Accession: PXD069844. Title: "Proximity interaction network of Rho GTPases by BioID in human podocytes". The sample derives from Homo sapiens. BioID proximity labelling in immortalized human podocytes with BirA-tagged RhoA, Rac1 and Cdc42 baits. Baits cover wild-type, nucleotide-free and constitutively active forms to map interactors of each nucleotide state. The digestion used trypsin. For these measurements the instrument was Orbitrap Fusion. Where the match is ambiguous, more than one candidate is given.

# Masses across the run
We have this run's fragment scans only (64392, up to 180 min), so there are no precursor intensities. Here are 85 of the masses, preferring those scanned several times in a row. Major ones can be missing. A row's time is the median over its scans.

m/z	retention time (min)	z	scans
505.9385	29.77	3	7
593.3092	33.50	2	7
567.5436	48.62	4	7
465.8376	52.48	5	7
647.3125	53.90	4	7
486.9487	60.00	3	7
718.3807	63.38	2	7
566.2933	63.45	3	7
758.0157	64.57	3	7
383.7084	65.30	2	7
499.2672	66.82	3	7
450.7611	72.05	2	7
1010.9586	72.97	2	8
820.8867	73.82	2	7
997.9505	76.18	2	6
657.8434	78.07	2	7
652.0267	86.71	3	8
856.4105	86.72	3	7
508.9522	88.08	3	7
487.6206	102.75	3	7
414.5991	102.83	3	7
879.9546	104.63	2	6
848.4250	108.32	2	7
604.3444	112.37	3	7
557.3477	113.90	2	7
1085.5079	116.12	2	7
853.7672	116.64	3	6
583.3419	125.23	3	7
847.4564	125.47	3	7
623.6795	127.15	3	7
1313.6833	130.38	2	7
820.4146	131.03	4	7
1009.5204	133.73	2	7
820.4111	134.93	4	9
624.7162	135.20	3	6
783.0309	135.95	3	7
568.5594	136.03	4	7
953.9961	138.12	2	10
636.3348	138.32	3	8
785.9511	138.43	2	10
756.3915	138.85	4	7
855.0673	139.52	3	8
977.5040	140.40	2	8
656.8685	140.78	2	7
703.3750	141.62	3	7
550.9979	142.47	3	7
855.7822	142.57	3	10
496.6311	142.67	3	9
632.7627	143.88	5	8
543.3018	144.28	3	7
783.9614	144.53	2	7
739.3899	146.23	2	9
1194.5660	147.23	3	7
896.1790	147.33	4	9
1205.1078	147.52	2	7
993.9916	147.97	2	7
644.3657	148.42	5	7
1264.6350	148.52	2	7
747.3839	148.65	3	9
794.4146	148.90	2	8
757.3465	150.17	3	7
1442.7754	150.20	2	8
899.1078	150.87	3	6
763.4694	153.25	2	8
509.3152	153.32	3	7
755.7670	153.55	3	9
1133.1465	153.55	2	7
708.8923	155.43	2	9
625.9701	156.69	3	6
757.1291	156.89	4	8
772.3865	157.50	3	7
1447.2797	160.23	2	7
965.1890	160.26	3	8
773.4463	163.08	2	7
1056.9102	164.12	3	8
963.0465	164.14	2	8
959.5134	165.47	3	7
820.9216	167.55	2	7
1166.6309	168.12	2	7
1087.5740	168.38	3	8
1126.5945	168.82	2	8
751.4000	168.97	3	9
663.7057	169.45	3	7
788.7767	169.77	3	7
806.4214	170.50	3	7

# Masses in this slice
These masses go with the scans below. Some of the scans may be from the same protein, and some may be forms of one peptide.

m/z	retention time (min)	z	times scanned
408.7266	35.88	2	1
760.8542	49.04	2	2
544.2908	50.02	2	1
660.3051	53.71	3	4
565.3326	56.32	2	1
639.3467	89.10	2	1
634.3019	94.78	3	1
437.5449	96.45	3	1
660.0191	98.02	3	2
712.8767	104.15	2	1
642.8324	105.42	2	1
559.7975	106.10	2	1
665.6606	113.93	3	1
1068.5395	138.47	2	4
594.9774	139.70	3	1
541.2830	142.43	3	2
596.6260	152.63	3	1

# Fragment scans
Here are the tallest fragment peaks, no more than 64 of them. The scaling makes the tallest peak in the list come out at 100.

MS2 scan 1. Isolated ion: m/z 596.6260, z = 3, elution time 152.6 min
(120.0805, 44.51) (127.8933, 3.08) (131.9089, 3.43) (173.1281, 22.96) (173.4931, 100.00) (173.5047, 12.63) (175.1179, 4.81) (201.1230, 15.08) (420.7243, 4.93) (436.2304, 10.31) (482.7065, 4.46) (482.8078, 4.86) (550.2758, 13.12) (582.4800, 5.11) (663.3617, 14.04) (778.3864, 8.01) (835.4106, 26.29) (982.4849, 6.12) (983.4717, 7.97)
Likeliest peptide: TVSIEEFFGDLNNFR (0.99)
Source protein: Protein diaphanous homolog 2 (DIAPH2, O60879)
Marked peaks:
120.0805 → immonium F
173.1281 → a2
175.1179 → y1
201.1230 → b2
436.2304 → y3
550.2758 → y4
663.3617 → y5
778.3864 → y6
835.4106 → y7
982.4849 → y8

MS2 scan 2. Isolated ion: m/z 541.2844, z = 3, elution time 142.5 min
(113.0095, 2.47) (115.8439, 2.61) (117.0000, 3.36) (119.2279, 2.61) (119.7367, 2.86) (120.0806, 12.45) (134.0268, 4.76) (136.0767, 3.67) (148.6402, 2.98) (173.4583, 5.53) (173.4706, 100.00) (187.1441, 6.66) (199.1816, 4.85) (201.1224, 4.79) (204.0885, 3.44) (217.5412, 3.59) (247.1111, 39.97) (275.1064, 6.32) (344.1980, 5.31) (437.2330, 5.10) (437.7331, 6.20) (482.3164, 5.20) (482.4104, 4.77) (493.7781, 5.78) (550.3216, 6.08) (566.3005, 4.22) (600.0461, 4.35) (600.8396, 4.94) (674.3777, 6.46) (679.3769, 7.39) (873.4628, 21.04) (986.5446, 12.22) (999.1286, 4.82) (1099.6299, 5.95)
Likeliest peptide: C[+58.0055]LFTLLGHLDYIR (0.99)
Source protein: Coatomer subunit alpha (COPA, P53621)
Marked peaks:
120.0806 → immonium F
134.0268 → a1
136.0767 → immonium Y
247.1111 → a2
275.1064 → b2
437.2330 → y7^2+
493.7781 → y8^2+
550.3216 → y9^2+
566.3005 → y4
600.8396 → y10^2+
674.3777 → y11^2+
679.3769 → y5
873.4628 → y7
986.5446 → y8
1099.6299 → y9

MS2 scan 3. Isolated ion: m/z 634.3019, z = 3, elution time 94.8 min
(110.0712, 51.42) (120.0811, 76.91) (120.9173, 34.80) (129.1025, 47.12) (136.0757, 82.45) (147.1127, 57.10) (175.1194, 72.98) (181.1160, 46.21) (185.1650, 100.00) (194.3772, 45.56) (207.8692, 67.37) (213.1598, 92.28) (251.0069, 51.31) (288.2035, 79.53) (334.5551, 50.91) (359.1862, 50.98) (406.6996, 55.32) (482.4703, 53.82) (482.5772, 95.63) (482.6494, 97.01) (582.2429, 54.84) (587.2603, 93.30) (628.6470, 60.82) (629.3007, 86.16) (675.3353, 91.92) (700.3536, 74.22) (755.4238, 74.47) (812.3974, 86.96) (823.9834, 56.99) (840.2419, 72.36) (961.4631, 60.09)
Likeliest peptide: RWEDIFNQHEEELR (0.99)
Source protein: Nik-related protein kinase (NRK, Q7Z2Y5)
Marked peaks:
110.0712 → immonium H
120.0811 → immonium F
175.1194 → y1
288.2035 → y2
406.6996 → y6^2+
587.2603 → b4
675.3353 → y5
700.3536 → b5
812.3974 → y6
961.4631 → b7

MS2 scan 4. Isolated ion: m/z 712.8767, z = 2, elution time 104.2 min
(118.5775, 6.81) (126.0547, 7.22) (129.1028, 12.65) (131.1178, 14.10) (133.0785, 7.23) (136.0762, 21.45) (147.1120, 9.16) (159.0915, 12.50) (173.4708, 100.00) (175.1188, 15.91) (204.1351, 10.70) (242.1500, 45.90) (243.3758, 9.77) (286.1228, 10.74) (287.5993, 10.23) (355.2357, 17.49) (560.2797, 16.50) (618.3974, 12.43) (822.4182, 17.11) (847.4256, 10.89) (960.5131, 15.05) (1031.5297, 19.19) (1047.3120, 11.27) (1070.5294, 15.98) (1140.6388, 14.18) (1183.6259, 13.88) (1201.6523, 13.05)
Likeliest peptide: LQLC[+58.0055]YQLTTVGK (0.90)
Source protein: Coatomer subunit alpha (COPA, P53621)
Marked peaks:
129.1028 → y1-H2O
136.0762 → immonium Y
147.1120 → y1
204.1351 → y2
242.1500 → b2
355.2357 → b3
1070.5294 → y9
1183.6259 → y10

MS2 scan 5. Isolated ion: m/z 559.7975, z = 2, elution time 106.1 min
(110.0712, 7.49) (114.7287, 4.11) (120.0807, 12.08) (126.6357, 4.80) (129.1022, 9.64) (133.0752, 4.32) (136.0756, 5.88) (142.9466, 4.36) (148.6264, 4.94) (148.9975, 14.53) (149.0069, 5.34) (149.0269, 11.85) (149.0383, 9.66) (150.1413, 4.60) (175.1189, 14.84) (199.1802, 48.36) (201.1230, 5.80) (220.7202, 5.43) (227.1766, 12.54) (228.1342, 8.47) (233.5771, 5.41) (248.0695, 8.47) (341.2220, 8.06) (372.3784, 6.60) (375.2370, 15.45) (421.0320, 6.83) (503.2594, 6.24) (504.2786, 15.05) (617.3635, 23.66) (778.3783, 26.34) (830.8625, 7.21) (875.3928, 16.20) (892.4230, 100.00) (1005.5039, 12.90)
Likeliest peptide: LLNC[+58.0055]LESLR (0.99)
Source protein: Protein diaphanous homolog 2 (DIAPH2, O60879)
Marked peaks:
175.1189 → y1
199.1802 → a2
201.1230 → internal SL
227.1766 → b2
228.1342 → internal LN
341.2220 → b3
375.2370 → y3
503.2594 → y8^2+
504.2786 → y4
617.3635 → y5
778.3783 → y6
875.3928 → y7-NH3
892.4230 → y7
1005.5039 → y8

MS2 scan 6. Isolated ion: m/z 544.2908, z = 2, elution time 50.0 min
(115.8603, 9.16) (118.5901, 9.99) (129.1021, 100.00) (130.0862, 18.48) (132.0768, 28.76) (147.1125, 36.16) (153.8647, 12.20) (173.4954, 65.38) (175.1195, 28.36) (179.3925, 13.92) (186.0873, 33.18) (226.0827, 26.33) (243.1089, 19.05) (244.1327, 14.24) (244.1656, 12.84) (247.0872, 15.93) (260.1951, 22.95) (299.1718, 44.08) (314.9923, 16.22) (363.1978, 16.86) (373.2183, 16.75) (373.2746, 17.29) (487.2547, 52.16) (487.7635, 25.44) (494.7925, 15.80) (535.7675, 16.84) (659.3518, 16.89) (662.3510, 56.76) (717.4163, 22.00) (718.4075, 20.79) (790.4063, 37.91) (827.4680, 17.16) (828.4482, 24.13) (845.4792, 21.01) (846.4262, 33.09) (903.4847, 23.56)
Likeliest peptide: NQQTENLLK (0.95)
Source protein: Protein FAM83B (FAM83B, Q5T0W9)
Marked peaks:
129.1021 → y1-H2O
130.0862 → y1-NH3
147.1125 → y1
226.0827 → b2-NH3
243.1089 → b2
244.1656 → y4^2+
260.1951 → y2
373.2746 → y3
535.7675 → p-NH3^2+
717.4163 → y6
827.4680 → y7-H2O
828.4482 → y7-NH3
845.4792 → y7

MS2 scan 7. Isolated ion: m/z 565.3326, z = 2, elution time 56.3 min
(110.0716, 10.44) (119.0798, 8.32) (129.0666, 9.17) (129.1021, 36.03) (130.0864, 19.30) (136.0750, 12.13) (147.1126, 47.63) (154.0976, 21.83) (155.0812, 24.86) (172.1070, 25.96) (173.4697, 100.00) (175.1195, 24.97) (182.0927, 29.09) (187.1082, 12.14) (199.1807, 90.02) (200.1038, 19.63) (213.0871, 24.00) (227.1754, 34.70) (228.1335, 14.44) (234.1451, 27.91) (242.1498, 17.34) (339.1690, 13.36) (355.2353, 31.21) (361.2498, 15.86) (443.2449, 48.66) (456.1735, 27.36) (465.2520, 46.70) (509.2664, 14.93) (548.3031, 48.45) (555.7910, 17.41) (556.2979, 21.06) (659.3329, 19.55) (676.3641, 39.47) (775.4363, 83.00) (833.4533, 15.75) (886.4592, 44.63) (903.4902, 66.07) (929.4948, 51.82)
Likeliest peptide: LLQVQSQVSK (0.99)
Source protein: Nik-related protein kinase (NRK, Q7Z2Y5)
Marked peaks:
129.1021 → y1-H2O
130.0864 → y1-NH3
147.1126 → y1
187.1082 → internal VS
199.1807 → a2
227.1754 → b2
228.1335 → internal QV
234.1451 → y2
242.1498 → internal LQ
355.2353 → b3
443.2449 → y8-H2O^2+
548.3031 → y5
659.3329 → y6-NH3
676.3641 → y6
775.4363 → y7
886.4592 → y8-NH3
903.4902 → y8

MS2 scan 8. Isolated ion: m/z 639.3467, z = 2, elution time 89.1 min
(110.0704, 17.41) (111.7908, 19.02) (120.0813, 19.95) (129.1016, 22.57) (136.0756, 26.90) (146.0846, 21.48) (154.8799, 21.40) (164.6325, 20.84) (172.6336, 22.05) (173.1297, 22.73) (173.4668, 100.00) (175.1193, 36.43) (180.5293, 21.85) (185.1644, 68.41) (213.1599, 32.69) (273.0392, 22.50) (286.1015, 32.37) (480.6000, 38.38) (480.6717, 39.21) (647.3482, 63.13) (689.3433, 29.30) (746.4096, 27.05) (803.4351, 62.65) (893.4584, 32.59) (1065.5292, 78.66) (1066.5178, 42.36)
Likeliest peptide: LVDFGVSAQVSR (0.90)
Source protein: Nik-related protein kinase (NRK, Q7Z2Y5)
Marked peaks:
120.0813 → immonium F
175.1193 → y1
185.1644 → a2
213.1599 → b2
647.3482 → y6
746.4096 → y7
803.4351 → y8
1065.5292 → y10

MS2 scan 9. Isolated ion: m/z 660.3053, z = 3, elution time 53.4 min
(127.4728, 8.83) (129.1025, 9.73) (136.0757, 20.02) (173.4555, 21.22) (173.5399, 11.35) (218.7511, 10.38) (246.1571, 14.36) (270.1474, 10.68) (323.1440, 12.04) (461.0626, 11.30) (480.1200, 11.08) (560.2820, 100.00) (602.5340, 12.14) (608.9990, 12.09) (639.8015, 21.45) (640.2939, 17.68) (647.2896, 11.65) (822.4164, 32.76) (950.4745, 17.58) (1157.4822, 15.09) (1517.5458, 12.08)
Likeliest peptide: no confident match

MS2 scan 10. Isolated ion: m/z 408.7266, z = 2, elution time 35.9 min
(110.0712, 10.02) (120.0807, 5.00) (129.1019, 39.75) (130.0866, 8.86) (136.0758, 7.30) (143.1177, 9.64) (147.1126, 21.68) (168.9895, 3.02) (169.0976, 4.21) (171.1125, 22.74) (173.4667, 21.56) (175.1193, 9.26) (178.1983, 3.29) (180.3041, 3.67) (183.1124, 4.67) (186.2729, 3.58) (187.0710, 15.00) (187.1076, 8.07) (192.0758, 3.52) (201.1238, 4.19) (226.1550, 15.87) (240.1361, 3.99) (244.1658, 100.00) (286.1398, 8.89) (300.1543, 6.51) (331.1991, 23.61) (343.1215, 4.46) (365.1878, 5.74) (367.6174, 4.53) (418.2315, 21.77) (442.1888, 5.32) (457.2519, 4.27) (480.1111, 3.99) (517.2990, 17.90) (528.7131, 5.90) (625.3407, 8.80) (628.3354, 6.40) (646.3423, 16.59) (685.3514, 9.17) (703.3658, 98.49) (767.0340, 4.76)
Likeliest peptide: IGEVSSPK (0.99)
Source protein: Replication factor C subunit 1 (RFC1, P35251)
Marked peaks:
129.1019 → y1-H2O
130.0866 → y1-NH3
143.1177 → a2
147.1126 → y1
169.0976 → internal VS-H2O
171.1125 → b2
187.0710 → internal GE
187.1076 → internal VS
226.1550 → y2-H2O
244.1658 → y2
286.1398 → internal GEV
300.1543 → b3
331.1991 → y3
418.2315 → y4
517.2990 → y5
628.3354 → y6-H2O
646.3423 → y6
685.3514 → y7-H2O
703.3658 → y7

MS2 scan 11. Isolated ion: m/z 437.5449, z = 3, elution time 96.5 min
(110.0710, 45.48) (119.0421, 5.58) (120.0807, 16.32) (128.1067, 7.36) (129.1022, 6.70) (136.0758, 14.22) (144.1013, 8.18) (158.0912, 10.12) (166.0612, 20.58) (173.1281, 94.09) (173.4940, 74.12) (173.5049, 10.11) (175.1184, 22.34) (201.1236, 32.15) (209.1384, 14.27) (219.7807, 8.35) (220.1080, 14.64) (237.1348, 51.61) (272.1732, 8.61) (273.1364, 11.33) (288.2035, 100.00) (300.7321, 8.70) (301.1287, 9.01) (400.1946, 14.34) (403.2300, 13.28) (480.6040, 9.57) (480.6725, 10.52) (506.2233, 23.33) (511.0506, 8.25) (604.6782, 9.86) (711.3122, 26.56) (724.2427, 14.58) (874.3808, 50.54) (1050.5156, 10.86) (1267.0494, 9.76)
Likeliest peptide: SLVHYC[+58.0055]FDLR (0.99)
Source protein: Replication factor C subunit 1 (RFC1, P35251)
Marked peaks:
110.0710 → immonium H
120.0807 → immonium F
136.0758 → immonium Y
158.0912 → y1-NH3
173.1281 → a2
175.1184 → y1
201.1236 → b2
209.1384 → internal VH-CO
237.1348 → internal VH
273.1364 → internal HY-CO
288.2035 → y2
301.1287 → internal HY
403.2300 → y3
506.2233 → y7^2+
711.3122 → y5
874.3808 → y6

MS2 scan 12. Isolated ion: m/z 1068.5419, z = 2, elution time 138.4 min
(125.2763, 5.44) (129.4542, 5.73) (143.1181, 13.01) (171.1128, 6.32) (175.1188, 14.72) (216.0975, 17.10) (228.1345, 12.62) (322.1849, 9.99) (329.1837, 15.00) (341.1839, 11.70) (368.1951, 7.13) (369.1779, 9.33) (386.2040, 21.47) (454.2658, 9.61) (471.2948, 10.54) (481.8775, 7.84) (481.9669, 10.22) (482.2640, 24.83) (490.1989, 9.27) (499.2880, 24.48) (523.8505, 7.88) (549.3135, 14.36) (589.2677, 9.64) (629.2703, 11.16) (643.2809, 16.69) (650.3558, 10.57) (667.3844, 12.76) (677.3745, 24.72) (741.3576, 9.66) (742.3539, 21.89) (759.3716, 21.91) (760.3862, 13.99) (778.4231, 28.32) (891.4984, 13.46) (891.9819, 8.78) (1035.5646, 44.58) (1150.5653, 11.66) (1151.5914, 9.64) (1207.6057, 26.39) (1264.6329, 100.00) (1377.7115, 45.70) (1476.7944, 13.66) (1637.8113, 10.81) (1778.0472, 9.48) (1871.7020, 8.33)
Likeliest peptide: GITNLC[+58.0055]VIGGDGSLTGANLFR (0.50); alternatively GITNLC[+58.0055]VIGGDGSLTGANIFR (0.50)
The I/L forms fit the peaks equally well.
Source protein: ATP-dependent 6-phosphofructokinase, platelet type (PFKP, Q01813) (or a close relative)
Marked peaks (top candidate):
143.1181 → a2
171.1128 → b2
175.1188 → y1
216.0975 → internal TN
228.1345 → internal NL
322.1849 → y2
329.1837 → internal ITN
368.1951 → b4-H2O
369.1779 → b4-NH3
386.2040 → b4
471.2948 → a5
482.2640 → b5-NH3
490.1989 → internal TNLC[+58.0055]
499.2880 → b5
549.3135 → y4
643.2809 → b6-NH3
677.3745 → y6
741.3576 → b7-H2O
742.3539 → b7-NH3
759.3716 → b7
778.4231 → y7
891.4984 → y8
1035.5646 → y10
1207.6057 → y12
1264.6329 → y13
1377.7115 → y14
1476.7944 → y15
1637.8113 → y16

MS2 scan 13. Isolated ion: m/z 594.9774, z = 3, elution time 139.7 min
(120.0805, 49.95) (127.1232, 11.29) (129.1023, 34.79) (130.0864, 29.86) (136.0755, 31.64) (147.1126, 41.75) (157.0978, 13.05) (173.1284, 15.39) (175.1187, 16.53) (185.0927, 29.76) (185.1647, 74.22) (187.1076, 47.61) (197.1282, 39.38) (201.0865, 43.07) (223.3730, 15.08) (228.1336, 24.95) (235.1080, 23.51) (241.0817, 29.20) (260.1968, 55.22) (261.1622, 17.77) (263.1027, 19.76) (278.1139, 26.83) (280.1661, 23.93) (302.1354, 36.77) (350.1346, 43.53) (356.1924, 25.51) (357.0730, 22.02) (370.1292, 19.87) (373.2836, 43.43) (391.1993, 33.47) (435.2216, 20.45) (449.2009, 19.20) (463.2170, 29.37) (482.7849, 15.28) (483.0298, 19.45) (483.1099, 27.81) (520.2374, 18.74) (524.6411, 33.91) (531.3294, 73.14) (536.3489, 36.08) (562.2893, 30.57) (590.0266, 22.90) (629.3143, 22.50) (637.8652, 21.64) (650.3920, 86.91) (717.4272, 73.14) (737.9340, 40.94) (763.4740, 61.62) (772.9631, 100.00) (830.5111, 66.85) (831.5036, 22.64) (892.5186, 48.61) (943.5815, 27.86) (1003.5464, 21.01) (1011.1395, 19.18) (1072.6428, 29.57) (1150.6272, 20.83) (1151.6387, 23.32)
Likeliest peptide: VSDFLAEEEINYILK (0.99)
Source protein: Protein FAM83B (FAM83B, Q5T0W9)
Marked peaks:
120.0805 → immonium F
129.1023 → y1-H2O
130.0864 → y1-NH3
136.0755 → immonium Y
147.1126 → y1
187.1076 → b2
260.1968 → y2
302.1354 → b3
350.1346 → internal SDF
373.2836 → y3
391.1993 → internal INY
449.2009 → b4
463.2170 → internal SDFL
536.3489 → y4
562.2893 → b5
650.3920 → y5
763.4740 → y6
892.5186 → y7
1003.5464 → y8-H2O

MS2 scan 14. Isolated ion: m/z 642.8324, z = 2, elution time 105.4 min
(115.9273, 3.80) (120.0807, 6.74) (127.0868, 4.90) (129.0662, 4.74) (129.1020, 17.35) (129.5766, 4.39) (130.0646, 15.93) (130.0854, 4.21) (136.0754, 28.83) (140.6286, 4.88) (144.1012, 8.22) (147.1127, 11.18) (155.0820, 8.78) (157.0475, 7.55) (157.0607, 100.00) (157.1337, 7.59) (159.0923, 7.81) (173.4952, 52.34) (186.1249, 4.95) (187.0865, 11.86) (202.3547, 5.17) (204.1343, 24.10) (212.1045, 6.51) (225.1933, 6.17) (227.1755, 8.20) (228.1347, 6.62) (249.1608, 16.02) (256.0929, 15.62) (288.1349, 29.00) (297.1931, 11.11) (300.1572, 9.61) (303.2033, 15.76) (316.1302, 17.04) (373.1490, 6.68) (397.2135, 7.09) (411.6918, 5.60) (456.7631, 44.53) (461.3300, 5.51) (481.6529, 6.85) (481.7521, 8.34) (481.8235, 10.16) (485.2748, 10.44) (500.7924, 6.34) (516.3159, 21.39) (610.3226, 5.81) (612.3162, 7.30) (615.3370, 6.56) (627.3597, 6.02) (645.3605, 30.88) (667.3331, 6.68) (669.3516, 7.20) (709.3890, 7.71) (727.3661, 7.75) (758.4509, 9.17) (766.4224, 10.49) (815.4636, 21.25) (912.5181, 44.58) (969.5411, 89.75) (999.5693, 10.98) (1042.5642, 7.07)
Likeliest peptide: NNSYSLAFLAGK (0.25)
Source protein: E3 ubiquitin-protein ligase RNF169 (RNF169, Q8NCN4), if the peptide is right
Marked peaks:
120.0807 → immonium F
129.1020 → y1-H2O
130.0854 → y1-NH3
136.0754 → immonium Y
147.1127 → y1
186.1249 → y2-H2O
204.1343 → y2
485.2748 → y9^2+
969.5411 → y9

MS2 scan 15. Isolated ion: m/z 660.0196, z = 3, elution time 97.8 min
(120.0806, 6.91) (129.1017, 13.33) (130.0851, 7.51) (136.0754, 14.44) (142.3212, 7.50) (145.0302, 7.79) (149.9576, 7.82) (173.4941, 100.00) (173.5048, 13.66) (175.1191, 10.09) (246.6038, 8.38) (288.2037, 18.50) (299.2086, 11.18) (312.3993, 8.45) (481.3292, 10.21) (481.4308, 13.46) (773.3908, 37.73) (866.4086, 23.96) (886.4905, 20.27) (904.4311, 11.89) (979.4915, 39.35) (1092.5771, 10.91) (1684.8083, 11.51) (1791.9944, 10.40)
Likeliest peptide: IPPPAM[+15.9949]NEIILGANQDIR (0.90)
Source protein: Replication factor C subunit 1 (RFC1, P35251)
Marked peaks:
175.1191 → y1
288.2037 → y2
773.3908 → y7
866.4086 → b8
979.4915 → b9
1092.5771 → b10

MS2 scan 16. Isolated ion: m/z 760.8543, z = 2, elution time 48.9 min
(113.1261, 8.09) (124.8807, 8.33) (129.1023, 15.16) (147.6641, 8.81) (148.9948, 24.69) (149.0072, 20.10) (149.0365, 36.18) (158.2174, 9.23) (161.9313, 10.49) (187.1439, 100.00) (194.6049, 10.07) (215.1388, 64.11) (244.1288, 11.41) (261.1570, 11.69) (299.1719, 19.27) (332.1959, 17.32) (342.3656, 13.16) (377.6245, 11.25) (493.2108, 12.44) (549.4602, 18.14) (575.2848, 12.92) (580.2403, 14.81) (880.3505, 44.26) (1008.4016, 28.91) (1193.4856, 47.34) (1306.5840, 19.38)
Likeliest peptide: TIIGQQGDQSC[+58.0055]ANK (0.99)
Source protein: Replication factor C subunit 1 (RFC1, P35251)
Marked peaks:
129.1023 → y1-H2O
187.1439 → a2
215.1388 → b2
244.1288 → y2-NH3
261.1570 → y2
299.1719 → internal IGQ
332.1959 → y3
493.2108 → y4
580.2403 → y5
880.3505 → y8
1008.4016 → y9
1193.4856 → y11
1306.5840 → y12

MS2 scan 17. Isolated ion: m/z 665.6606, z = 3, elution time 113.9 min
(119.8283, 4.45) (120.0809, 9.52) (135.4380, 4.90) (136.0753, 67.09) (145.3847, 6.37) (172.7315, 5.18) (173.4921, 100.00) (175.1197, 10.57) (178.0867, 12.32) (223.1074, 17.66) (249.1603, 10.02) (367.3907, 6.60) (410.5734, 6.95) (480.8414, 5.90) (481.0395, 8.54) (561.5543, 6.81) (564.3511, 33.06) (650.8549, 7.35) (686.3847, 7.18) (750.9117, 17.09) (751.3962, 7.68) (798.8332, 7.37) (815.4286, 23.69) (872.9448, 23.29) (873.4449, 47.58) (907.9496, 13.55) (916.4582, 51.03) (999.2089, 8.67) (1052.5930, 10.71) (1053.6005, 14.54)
Likeliest peptide: YSDEEEDLRTELNLLR (0.90)
Source protein: Nik-related protein kinase (NRK, Q7Z2Y5)
Marked peaks:
136.0753 → immonium Y
175.1197 → y1
223.1074 → a2
564.3511 → y9^2+
686.3847 → y11^2+
750.9117 → y12^2+
815.4286 → y13^2+
872.9448 → y14^2+
873.4449 → y14^2+ isotope
907.9496 → y15-NH3^2+
916.4582 → y15^2+

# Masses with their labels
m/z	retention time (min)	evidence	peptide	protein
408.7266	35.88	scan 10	IGEVSSPK	RFC1
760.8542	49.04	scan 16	TIIGQQGDQSC[+58.0055]ANK	RFC1
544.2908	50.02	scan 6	NQQTENLLK	FAM83B
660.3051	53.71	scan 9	unlabelled	-
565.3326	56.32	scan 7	LLQVQSQVSK	NRK
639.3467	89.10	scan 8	LVDFGVSAQVSR	NRK
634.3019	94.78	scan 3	RWEDIFNQHEEELR	NRK
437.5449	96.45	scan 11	SLVHYC[+58.0055]FDLR	RFC1
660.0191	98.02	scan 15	IPPPAM[+15.9949]NEIILGANQDIR	RFC1
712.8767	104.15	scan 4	LQLC[+58.0055]YQLTTVGK	COPA
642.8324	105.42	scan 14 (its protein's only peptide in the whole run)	NNSYSLAFLAGK (only a guess)	RNF169, if the peptide is right (rests on one peptide)
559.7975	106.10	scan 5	LLNC[+58.0055]LESLR	DIAPH2
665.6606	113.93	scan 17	YSDEEEDLRTELNLLR	NRK
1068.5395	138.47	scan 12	GITNLC[+58.0055]VIGGDGSLTGANLFR (I or L uncertain)	PFKP (or a close relative)
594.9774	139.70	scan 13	VSDFLAEEEINYILK	FAM83B
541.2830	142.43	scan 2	C[+58.0055]LFTLLGHLDYIR	COPA
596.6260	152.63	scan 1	TVSIEEFFGDLNNFR	DIAPH2

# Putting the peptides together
- Scans 1 and 5: 2 peptides of Protein diaphanous homolog 2 (DIAPH2, O60879). These scans cover residues 179-187 and 985-999 of its 1101 residues.
- Scans 2 and 4: 2 peptides of Coatomer subunit alpha (COPA, P53621). These scans cover residues 85-97 and 1010-1021 of its 1224 residues.
- Scans 3, 7, 8 and 17: 4 peptides of Nik-related protein kinase (NRK, Q7Z2Y5). These scans cover residues 83-98, 193-204, 490-499 and 730-743 of its 1582 residues.
- Scans 6 and 13: 2 peptides of Protein FAM83B (FAM83B, Q5T0W9). These scans cover residues 52-66 and 653-661 of its 1011 residues.
- Scans 10, 11, 15 and 16: 4 peptides of Replication factor C subunit 1 (RFC1, P35251). These scans cover residues 307-314, 597-610, 762-771 and 795-812 of its 1148 residues.